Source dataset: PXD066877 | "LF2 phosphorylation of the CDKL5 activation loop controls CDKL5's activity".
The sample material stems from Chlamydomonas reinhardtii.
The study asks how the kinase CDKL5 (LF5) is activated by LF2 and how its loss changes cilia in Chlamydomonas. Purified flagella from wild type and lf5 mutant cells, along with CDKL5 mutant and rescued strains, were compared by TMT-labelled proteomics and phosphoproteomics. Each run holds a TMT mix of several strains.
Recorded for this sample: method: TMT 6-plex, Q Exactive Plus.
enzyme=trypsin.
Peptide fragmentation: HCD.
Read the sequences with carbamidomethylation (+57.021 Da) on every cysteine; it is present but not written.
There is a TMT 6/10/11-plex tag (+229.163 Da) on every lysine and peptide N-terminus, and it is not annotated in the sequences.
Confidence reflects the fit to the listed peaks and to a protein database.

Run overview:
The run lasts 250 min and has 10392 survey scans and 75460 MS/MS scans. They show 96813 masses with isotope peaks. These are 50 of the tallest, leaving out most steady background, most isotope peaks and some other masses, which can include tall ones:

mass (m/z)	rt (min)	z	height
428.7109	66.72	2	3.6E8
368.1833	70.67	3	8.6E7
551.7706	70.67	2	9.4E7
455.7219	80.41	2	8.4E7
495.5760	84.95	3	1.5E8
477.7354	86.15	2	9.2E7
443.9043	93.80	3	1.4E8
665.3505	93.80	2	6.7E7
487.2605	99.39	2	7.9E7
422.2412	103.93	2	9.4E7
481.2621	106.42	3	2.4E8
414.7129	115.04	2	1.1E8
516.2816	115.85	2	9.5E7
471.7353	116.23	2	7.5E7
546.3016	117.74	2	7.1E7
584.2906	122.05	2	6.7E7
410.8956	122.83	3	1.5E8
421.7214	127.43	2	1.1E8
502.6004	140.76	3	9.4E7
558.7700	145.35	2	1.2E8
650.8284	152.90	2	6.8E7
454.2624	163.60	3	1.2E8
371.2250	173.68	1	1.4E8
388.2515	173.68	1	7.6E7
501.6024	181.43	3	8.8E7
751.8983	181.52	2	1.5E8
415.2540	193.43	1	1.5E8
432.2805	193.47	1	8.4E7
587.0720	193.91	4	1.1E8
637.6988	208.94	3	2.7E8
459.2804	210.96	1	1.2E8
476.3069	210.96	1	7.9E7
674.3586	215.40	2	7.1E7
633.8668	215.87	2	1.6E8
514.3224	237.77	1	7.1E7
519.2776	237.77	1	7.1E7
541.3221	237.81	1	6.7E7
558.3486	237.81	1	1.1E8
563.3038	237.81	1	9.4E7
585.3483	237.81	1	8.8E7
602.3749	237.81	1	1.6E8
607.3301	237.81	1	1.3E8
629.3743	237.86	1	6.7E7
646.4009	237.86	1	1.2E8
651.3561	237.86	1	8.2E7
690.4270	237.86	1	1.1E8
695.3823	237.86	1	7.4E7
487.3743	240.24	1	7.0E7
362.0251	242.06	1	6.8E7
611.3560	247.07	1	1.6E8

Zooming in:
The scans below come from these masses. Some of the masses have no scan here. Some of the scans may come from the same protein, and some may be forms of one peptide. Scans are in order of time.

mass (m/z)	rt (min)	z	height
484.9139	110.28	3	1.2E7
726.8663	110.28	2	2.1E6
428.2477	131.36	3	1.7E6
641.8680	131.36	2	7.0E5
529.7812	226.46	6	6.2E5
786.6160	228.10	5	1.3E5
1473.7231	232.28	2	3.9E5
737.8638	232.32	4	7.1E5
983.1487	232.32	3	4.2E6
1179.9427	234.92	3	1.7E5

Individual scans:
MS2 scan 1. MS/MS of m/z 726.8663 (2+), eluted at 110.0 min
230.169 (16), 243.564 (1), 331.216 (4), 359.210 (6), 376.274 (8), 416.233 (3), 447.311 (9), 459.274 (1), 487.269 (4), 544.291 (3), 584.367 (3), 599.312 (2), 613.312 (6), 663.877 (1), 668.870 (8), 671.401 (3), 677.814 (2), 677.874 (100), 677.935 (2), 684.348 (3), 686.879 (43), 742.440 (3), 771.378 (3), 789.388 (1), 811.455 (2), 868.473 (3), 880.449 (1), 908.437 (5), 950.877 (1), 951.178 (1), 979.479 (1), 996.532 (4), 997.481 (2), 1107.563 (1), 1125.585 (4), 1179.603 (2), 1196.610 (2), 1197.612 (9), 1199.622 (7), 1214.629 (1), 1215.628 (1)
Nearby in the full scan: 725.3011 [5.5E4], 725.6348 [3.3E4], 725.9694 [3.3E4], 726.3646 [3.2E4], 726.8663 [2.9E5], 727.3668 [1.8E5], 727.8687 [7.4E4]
Peak annotations: 376.274 = y1 +K; 447.311 = y2 +A; 584.367 = y3 +H; 671.401 = y4 +S; 742.440 = y5 +A; 359.210 = b1 +E; 416.233 = b2 +G; 487.269 = b3 +A; 544.291 = b4 +G; 811.455 = y6-H3PO4; 868.473 = y7-H3PO4; 996.532 = y9-H3PO4; 613.312 = b5-H3PO4; 684.348 = b6-H3PO4; 771.378 = b7-H3PO4; 908.437 = b8-H3PO4; 979.479 = b9-H3PO4; 331.216 = a1; 459.274 = a3; 677.874 = precursor-H3PO4++; 230.169 = intact tag
ID: EGAGS[Phospho]ASHAK
ID confidence: 99%

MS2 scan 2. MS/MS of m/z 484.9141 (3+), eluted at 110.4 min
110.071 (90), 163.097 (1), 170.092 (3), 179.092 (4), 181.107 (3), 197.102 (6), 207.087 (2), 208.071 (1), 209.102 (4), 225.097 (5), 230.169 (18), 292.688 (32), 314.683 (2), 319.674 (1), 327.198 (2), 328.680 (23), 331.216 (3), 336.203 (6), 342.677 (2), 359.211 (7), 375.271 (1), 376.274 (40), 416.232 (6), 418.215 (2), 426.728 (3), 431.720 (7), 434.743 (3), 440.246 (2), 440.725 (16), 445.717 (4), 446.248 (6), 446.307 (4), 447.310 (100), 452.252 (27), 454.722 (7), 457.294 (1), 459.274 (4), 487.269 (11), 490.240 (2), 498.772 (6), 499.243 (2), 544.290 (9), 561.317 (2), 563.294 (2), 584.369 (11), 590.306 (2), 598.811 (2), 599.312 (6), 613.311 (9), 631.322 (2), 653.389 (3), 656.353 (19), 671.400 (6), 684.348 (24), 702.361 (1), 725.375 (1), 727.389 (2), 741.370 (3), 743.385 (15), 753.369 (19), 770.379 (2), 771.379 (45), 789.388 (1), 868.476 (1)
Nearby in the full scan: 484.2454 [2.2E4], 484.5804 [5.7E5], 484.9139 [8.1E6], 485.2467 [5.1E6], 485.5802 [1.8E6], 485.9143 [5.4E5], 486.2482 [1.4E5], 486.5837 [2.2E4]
Same neutral mass as scan 1, in a different charge state and at about the same time. Shared peaks include that scan's b1, b2, b3, b4, y1, y2, y3 and y4.
Peak annotations: 376.274 = y1 +K; 447.310 = y2 +A; 584.369 = y3 +H; 292.688 = y3++; 671.400 = y4 +S; 336.203 = y4++; 359.211 = b1 +E; 416.232 = b2 +G; 487.269 = b3 +A; 544.290 = b4 +G; 653.389 = y4-H2O; 327.198 = y4-H2O++; 868.476 = y7-H3PO4; 434.743 = y7-H3PO4++; 498.772 = y9-H3PO4++; 613.311 = b5-H3PO4; 684.348 = b6-H3PO4; 771.379 = b7-H3PO4; 454.722 = b8-H3PO4++; 490.240 = b9-H3PO4++; 331.216 = a1; 459.274 = a3; 452.252 = precursor-H3PO4+++; 181.107 = int. HA-CO; 197.102 = int. SH-CO; 207.087 = int. SH-H2O; 209.102 = int. HA; 225.097 = int. SH; 110.071 = imm(H); 230.169 = intact tag
ID: EGAGS[Phospho]ASHAK
ID confidence: 85%
Could also be: EGAGSAS[Phospho]HAK - 10%

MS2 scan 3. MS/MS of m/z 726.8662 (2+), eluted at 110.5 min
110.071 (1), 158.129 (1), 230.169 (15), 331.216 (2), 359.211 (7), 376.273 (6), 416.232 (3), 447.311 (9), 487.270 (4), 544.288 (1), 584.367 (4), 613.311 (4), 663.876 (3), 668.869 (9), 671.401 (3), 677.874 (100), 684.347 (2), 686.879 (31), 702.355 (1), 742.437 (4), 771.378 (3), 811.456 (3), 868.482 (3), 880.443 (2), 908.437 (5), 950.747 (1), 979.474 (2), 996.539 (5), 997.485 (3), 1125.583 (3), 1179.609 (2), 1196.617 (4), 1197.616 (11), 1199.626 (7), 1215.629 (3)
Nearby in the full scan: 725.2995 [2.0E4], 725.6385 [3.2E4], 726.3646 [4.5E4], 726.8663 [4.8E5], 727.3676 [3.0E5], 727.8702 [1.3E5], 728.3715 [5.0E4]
The same precursor as scan 1. Recurring here: that scan's b2, b3, b4, y1, y2, y3, y4 and y5.
Peak annotations: 376.273 = y1 +K; 447.311 = y2 +A; 584.367 = y3 +H; 671.401 = y4 +S; 742.437 = y5 +A; 359.211 = b1 +E; 416.232 = b2 +G; 487.270 = b3 +A; 544.288 = b4 +G; 811.456 = y6-H3PO4; 868.482 = y7-H3PO4; 996.539 = y9-H3PO4; 613.311 = b5-H3PO4; 684.347 = b6-H3PO4; 771.378 = b7-H3PO4; 908.437 = b8-H3PO4; 979.474 = b9-H3PO4; 331.216 = a1; 677.874 = precursor-H3PO4++; 110.071 = imm(H); 230.169 = intact tag
ID: EGAGS[Phospho]ASHAK
ID confidence: 98%

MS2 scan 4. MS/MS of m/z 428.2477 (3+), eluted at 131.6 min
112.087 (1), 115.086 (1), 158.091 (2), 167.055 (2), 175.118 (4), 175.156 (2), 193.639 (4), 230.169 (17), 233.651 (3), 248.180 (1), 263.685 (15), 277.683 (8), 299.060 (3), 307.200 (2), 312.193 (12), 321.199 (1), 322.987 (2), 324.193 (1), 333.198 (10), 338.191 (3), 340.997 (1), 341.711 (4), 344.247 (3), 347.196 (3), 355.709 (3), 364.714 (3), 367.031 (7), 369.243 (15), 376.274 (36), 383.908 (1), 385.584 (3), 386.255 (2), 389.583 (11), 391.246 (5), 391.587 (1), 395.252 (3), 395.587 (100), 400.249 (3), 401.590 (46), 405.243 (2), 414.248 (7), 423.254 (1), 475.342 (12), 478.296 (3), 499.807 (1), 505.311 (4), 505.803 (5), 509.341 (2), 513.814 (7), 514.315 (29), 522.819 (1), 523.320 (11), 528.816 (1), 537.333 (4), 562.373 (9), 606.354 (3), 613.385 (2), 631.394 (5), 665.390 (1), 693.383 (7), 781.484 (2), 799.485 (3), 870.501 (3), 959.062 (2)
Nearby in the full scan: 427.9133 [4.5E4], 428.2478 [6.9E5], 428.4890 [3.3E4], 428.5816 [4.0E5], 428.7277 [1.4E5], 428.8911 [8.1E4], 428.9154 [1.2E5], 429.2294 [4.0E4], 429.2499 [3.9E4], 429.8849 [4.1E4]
Peak annotations: 376.274 = y1 +K; 475.342 = y2 +V; 562.373 = y3 +S; 193.639 = b1++ +R; 277.683 = b3++ +PA; 631.394 = y4-H3PO4; 799.485 = y6-H3PO4; 400.249 = y6-H3PO4++; 233.651 = b2-NH3++; 537.333 = b3-NH3; 312.193 = b4-H3PO4++; 355.709 = b5-H3PO4++; 405.243 = b6-H3PO4++; 395.587 = precursor-H3PO4+++; 112.087 = imm(R-NH3); 230.169 = intact tag
ID: RPAS[Phospho]SVK
ID confidence: 95%

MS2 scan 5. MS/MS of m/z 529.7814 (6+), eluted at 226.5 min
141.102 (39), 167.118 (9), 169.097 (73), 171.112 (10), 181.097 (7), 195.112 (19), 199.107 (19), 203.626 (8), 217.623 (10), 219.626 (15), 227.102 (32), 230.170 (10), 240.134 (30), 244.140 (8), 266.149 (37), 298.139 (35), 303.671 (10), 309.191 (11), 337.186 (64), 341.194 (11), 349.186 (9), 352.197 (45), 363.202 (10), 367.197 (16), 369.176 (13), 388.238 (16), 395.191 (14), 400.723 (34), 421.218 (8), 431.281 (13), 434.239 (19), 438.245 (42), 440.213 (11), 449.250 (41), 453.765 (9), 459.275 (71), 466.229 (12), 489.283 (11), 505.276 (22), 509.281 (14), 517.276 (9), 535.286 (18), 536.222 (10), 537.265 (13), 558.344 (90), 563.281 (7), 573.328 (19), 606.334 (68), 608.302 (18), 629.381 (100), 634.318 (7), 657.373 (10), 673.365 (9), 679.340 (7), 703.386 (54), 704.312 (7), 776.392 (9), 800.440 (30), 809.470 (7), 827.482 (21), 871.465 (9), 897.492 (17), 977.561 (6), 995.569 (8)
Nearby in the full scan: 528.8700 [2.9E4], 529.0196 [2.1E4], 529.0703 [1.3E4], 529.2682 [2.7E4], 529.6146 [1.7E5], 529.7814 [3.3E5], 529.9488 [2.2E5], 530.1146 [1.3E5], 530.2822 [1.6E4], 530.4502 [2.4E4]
Peak annotations: 536.222 = y4; 704.312 = y6 +PA; 388.238 = b2 +AS; 459.275 = b3 +A; 558.344 = b4 +V; 629.381 = b5 +A; 827.482 = b7 +PT; 995.569 = b9 +PA; 244.140 = y2-H3PO4; 341.194 = y3-H3PO4; 438.245 = y4-H3PO4; 219.626 = y4-H3PO4++; 509.281 = y5-H3PO4; 606.334 = y6-H3PO4; 303.671 = y6-H3PO4++; 703.386 = y7-H3PO4; 352.197 = y7-H3PO4++; 800.440 = y8-H3PO4; 400.723 = y8-H3PO4++; 897.492 = y9-H3PO4; 449.250 = y9-H3PO4++; 809.470 = b7-H2O; 977.561 = b9-H2O; 431.281 = a3; 141.102 = int. AP-CO; 167.118 = int. PP-CO; 169.097 = int. AP; 171.112 = int. AV; 181.097 = int. PT-H2O; 195.112 = int. PP; 199.107 = int. PT; 227.102 = int. PE; 240.134 = int. APA; 266.149 = int. PAP; 298.139 = int. APE; 337.186 = int. PAPA; 363.202 = int. APPP; 367.197 = int. APTP; 369.176 = int. APEA; 395.191 = int. PAPE; 434.239 = int. PAPAP; 440.213 = int. PEAAA; 466.229 = int. PAPEA; 505.276 = int. PAPAPA; 535.286 = int. PTPAPA; 537.265 = int. PAPEAA; 563.281 = int. PAPAPE; 230.170 = intact tag
ID: ASAVAPTPAPAPAPAPEAAAPAAPPPPAPPS[Phospho]R via the M+1 peak
ID confidence: 90%

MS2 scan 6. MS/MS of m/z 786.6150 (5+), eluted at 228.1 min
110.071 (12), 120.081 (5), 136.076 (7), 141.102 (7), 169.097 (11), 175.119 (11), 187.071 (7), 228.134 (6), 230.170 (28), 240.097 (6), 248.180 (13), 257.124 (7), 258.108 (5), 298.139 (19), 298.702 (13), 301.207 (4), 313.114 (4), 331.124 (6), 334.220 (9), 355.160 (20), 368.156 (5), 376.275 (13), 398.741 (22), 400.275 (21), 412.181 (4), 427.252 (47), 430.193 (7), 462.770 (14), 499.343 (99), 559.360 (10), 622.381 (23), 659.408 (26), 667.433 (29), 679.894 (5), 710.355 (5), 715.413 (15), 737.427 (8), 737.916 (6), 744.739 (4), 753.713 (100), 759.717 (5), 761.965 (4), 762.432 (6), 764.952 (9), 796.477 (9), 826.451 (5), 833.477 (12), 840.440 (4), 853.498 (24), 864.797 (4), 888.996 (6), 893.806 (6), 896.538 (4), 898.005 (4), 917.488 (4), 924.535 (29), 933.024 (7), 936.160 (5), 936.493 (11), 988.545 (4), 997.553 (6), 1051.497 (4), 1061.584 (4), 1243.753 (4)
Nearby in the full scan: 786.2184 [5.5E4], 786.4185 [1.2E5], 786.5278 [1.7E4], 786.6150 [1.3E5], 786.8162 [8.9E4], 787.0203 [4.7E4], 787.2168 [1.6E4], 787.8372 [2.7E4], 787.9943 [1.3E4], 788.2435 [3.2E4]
Peak annotations: 376.275 = y1 +K; 659.408 = y3 +PW; 559.360 = y5++ +TK; 301.207 = b1 +A; 400.275 = b2 +V; 499.343 = b3 +V; 667.433 = b5 +PA; 796.477 = b6 +E; 853.498 = b7 +G; 924.535 = b8 +A; 1243.753 = y7-H3PO4; 622.381 = y7-H3PO4++; 679.894 = y8-H3PO4++; 715.413 = y9-H3PO4++; 764.952 = y10-H3PO4++; 833.477 = y11-H3PO4++; 933.024 = y13-H3PO4++; 896.538 = a8; 141.102 = int. PA-CO; 169.097 = int. PA; 187.071 = int. EG; 228.134 = int. VQ; 240.097 = int. AEG-H2O; 257.124 = int. QQ; 258.108 = int. AEG; 298.139 = int. PAE; 331.124 = int. GASD; 355.160 = int. PAEG; 430.193 = int. SDVQ; 110.071 = imm(H); 230.170 = intact tag
ID: AVVPAEGAVGASDVQQQQAQHVADGS[Phospho]TKPWK via the M+2 peak
ID confidence: 90%
Could also be: AVVPAEGAVGASDVQQQQAQHVADGST[Phospho]KPWK via the M+2 peak - 5%

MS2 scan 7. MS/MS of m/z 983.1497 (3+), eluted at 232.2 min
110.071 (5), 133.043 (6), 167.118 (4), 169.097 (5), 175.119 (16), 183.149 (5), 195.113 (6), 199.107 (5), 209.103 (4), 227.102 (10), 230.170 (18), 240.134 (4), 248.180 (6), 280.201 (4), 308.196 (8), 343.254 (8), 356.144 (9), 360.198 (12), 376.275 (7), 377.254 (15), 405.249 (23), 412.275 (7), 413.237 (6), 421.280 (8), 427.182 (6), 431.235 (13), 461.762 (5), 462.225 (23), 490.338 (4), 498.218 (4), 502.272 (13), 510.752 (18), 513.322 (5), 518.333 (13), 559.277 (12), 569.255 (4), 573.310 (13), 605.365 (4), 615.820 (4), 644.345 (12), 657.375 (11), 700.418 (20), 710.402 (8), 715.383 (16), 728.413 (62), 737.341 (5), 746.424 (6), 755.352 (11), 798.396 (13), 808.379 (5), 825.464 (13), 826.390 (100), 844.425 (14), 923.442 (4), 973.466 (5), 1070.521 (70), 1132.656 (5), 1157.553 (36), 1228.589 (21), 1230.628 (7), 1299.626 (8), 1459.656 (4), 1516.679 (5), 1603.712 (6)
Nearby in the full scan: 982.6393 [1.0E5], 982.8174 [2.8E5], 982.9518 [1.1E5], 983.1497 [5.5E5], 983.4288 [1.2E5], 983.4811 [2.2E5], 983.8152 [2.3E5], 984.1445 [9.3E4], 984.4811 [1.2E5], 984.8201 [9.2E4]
Peak annotations: 175.119 = y1 +R; 360.198 = y3 +GQ; 431.235 = y4 +A; 502.272 = y5 +A; 573.310 = y6 +A; 644.345 = y7 +A; 715.383 = y8 +A; 844.425 = y9 +E; 973.466 = y10 +E; 1070.521 = y11 +P; 1157.553 = y12 +S; 1228.589 = y13 +A; 1299.626 = y14 +A; 1459.656 = y15 +C; 1516.679 = y16 +G; 1603.712 = y17 +S; 343.254 = b1 +L; 755.352 = b5; 826.390 = b6 +A; 923.442 = b7 +P; 1230.628 = b10 +PPI; 412.275 = b2-H3PO4; 513.322 = b3-H3PO4; 657.375 = b5-H3PO4; 737.341 = b5-H2O; 728.413 = b6-H3PO4; 808.379 = b6-H2O; 825.464 = b7-H3PO4; 1132.656 = b10-H3PO4; 798.396 = a6; 167.118 = int. PP-CO; 169.097 = int. AP; 195.113 = int. PP; 199.107 = int. PE-CO; 227.102 = int. PE; 308.196 = int. PPI; 356.144 = int. PEE; 405.249 = int. PPPI; 421.280 = int. PPIL; 427.182 = int. PEEA; 498.218 = int. PEEAA; 518.333 = int. PPPIL; 569.255 = int. PEEAAA; 605.365 = int. PPPILS; 133.043 = imm(C(cam)); 230.170 = intact tag
ID: LS[Phospho]TSGAPPPILSGCAASPEEAAAAAGQR via the M+1 peak
ID confidence: 80%
Could also be: LST[Phospho]SGAPPPILSGCAASPEEAAAAAGQR via the M+1 peak - 15%

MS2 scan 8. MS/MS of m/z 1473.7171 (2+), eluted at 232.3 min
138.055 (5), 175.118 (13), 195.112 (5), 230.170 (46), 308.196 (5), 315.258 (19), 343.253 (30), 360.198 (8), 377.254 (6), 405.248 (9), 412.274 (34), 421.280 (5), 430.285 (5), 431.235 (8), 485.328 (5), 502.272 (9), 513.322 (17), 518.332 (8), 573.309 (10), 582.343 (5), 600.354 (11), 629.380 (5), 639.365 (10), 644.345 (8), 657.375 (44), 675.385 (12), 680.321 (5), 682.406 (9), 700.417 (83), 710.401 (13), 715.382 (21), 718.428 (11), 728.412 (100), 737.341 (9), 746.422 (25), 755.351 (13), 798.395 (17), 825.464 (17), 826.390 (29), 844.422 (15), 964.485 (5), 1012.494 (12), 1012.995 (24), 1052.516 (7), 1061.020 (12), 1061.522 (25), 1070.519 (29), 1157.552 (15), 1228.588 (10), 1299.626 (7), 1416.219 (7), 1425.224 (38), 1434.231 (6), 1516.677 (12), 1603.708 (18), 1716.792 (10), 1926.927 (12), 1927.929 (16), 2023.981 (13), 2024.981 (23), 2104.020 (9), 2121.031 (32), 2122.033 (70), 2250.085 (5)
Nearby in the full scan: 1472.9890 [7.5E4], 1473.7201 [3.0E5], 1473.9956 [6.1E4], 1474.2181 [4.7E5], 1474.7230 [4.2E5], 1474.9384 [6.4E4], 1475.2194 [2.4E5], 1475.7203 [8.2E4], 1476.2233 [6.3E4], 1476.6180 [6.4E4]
Peak annotations: 175.118 = y1 +R; 360.198 = y3 +GQ; 431.235 = y4 +A; 502.272 = y5 +A; 573.309 = y6 +A; 644.345 = y7 +A; 715.382 = y8 +A; 844.422 = y9 +E; 1070.519 = y11 +PE; 1157.552 = y12 +S; 1228.588 = y13 +A; 1299.626 = y14 +A; 1516.677 = y16 +GC; 1603.708 = y17 +S; 1716.792 = y18 +L; 1926.927 = y20 +PI; 2023.981 = y21 +P; 1012.494 = y21++; 2121.031 = y22 +P; 1061.020 = y22++; 343.253 = b1 +L; 430.285 = b2 +S; 755.351 = b5 +T[Phospho]SG; 826.390 = b6 +A; 1052.516 = y11-H2O; 2104.020 = y22-NH3; 412.274 = b2-H2O; 513.322 = b3-H3PO4; 600.354 = b4-H3PO4; 680.321 = b4-H2O; 657.375 = b5-H3PO4; 737.341 = b5-H2O; 728.412 = b6-H3PO4; 825.464 = b7-H3PO4; 315.258 = a1; 798.395 = a6; 195.112 = int. PP; 308.196 = int. PPI; 405.248 = int. PPPI; 421.280 = int. PPIL; 518.332 = int. PPPIL; 230.170 = intact tag; 1012.995 = y21++ M+1; 1061.522 = y22++ M+1; 1927.929 = y20 M+1; 2024.981 = y21 M+1; 2122.033 = y22 M+1
ID: LST[Phospho]SGAPPPILSGCAASPEEAAAAAGQR
ID confidence: 50%
Could also be: LS[Phospho]TSGAPPPILSGCAASPEEAAAAAGQR - 35%; LSTS[Phospho]GAPPPILSGCAASPEEAAAAAGQR - 10%

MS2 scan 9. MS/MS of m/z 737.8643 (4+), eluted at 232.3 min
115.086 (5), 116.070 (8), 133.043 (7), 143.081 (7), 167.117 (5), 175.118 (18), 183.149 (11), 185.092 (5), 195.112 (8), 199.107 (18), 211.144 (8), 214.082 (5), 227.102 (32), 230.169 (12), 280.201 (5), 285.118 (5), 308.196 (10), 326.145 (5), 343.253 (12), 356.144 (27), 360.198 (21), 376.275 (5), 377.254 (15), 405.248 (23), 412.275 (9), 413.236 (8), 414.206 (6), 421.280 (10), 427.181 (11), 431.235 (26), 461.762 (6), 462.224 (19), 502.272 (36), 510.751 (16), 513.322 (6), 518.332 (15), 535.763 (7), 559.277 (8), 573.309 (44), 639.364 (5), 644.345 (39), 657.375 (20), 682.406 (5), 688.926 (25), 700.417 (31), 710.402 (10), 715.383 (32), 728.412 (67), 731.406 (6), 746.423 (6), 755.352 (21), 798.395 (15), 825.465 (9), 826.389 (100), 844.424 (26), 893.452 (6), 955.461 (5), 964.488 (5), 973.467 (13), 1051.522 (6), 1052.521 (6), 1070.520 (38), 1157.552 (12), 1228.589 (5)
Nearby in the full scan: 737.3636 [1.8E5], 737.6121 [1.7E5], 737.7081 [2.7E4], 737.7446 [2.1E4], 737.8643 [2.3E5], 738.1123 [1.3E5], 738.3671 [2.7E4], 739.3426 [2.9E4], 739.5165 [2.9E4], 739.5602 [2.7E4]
Peak annotations: 175.118 = y1 +R; 360.198 = y3 +GQ; 431.235 = y4 +A; 502.272 = y5 +A; 573.309 = y6 +A; 644.345 = y7 +A; 715.383 = y8 +A; 844.424 = y9 +E; 973.467 = y10 +E; 1070.520 = y11 +P; 535.763 = y11++; 1157.552 = y12 +S; 1228.589 = y13 +A; 343.253 = b1 +L; 755.352 = b5; 826.389 = b6 +A; 414.206 = y4-NH3; 955.461 = y10-H2O; 412.275 = b2-H3PO4; 513.322 = b3-H3PO4; 657.375 = b5-H3PO4; 728.412 = b6-H3PO4; 825.465 = b7-H3PO4; 798.395 = a6; 115.086 = int. AA-CO; 143.081 = int. AA; 167.117 = int. PP-CO; 183.149 = int. PI-CO; 185.092 = int. SP; 195.112 = int. PP; 199.107 = int. PE-CO; 211.144 = int. PI; 227.102 = int. PE; 308.196 = int. PPI; 356.144 = int. PEE; 405.248 = int. PPPI; 421.280 = int. PPIL; 427.181 = int. PEEA; 518.332 = int. PPPIL; 133.043 = imm(C(cam)); 230.169 = intact tag
ID: LS[Phospho]TSGAPPPILSGCAASPEEAAAAAGQR via the M+2 peak
ID confidence: 70%
Could also be: LST[Phospho]SGAPPPILSGCAASPEEAAAAAGQR via the M+2 peak - 15%; LSTS[Phospho]GAPPPILSGCAASPEEAAAAAGQR via the M+2 peak - 15%

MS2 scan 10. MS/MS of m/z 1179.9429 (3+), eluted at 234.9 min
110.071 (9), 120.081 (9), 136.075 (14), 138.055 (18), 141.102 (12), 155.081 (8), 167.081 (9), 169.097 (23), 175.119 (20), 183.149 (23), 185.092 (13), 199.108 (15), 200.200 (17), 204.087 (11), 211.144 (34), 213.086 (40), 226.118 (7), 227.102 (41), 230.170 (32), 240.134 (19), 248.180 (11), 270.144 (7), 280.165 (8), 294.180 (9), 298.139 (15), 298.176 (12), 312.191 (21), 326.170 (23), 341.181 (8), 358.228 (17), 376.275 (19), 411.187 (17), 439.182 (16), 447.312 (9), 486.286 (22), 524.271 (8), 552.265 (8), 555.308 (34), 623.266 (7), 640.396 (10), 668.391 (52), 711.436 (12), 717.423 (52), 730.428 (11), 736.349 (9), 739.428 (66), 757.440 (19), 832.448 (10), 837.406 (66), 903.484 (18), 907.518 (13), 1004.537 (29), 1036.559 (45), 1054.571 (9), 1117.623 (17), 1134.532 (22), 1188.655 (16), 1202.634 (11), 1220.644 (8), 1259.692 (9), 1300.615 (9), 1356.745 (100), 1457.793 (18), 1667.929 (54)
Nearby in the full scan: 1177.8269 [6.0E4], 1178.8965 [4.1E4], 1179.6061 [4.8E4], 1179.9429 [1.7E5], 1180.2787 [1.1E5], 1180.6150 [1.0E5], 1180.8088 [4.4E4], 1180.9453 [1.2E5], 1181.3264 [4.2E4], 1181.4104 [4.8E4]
Peak annotations: 175.119 = y1 +R; 717.423 = y7; 832.448 = y8 +D; 903.484 = y9 +A; 1004.537 = y10 +T; 1117.623 = y11 +L; 1188.655 = y12 +A; 1259.692 = y13 +A; 1356.745 = y14 +P; 1457.793 = y15 +T; 1667.929 = y17 +PL; 358.228 = b1 +Q; 486.286 = b2 +Q; 837.406 = b5 +S[Phospho]LA; 1134.532 = b8 +PAE; 555.308 = b3-H3PO4; 668.391 = b4-H3PO4; 739.428 = b5-H3PO4; 907.518 = b7-H3PO4; 1036.559 = b8-H3PO4; 1220.644 = b10-H3PO4; 1300.615 = b10-H2O; 141.102 = int. AP-CO; 167.081 = int. PS-H2O; 169.097 = int. AP; 183.149 = int. LP-CO; 185.092 = int. PS; 199.108 = int. TP; 211.144 = int. LP; 213.086 = int. PD; 227.102 = int. EP; 240.134 = int. APA; 270.144 = int. TPA; 294.180 = int. PLT-H2O; 298.139 = int. PAE; 312.191 = int. PLT; 326.170 = int. PDL; 341.181 = int. TPAA; 411.187 = int. EPSP; 439.182 = int. PEPD; 552.265 = int. PEPDL; 623.266 = int. PSPEPD; 230.170 = intact tag
ID: QQS[Phospho]LAPAEPSPEPDLPLTPAALTADSLASLAR via the M+1 peak
ID confidence: 99%

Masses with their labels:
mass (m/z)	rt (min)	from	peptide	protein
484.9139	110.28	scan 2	EGAGS[Phospho]ASHAK (site uncertain)	HECT-type E3 ubiquitin transferase (A0A2K3D6D9)
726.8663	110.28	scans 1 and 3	EGAGS[Phospho]ASHAK	HECT-type E3 ubiquitin transferase (A0A2K3D6D9)
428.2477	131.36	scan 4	RPAS[Phospho]SVK	HECT-type E3 ubiquitin transferase (A0A2K3D6D9)
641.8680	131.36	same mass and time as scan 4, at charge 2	RPAS[Phospho]SVK	HECT-type E3 ubiquitin transferase (A0A2K3D6D9)
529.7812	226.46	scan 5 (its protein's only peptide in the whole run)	ASAVAPTPAPAPAPAPEAAAPAAPPPPAPPS[Phospho]R via the M+1 peak	AAA+ ATPase domain-containing protein (A0A2K3CS49) (rests on one peptide)
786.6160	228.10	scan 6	AVVPAEGAVGASDVQQQQAQHVADGS[Phospho]TKPWK via the M+2 peak (site uncertain)	HECT-type E3 ubiquitin transferase (A0A2K3D6D9)
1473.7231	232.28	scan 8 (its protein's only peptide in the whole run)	LST[Phospho]SGAPPPILSGCAASPEEAAAAAGQR (site uncertain)	AAA+ ATPase domain-containing protein (A0A2K3CS49) (rests on one peptide)
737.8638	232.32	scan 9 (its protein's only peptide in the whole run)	LS[Phospho]TSGAPPPILSGCAASPEEAAAAAGQR via the M+2 peak (site uncertain)	AAA+ ATPase domain-containing protein (A0A2K3CS49) (rests on one peptide)
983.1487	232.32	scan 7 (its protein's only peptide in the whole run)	LS[Phospho]TSGAPPPILSGCAASPEEAAAAAGQR via the M+1 peak (site uncertain)	AAA+ ATPase domain-containing protein (A0A2K3CS49) (rests on one peptide)
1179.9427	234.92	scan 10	QQS[Phospho]LAPAEPSPEPDLPLTPAALTADSLASLAR via the M+1 peak	HECT-type E3 ubiquitin transferase (A0A2K3D6D9)

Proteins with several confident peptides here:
- Scans 1, 2, 3, 4, 6 and 10: 4 peptides of HECT-type E3 ubiquitin transferase (CHLRE_12g548100v5, A0A2K3D6D9). These scans cover residues 8-38, 54-70 and 800-831 of its 965 residues.
- Scans 5, 7, 8 and 9: 2 peptides of AAA+ ATPase domain-containing protein (CHLRE_17g747247v5, A0A2K3CS49). These scans cover residues 60-91 and 993-1020 of its 1846 residues.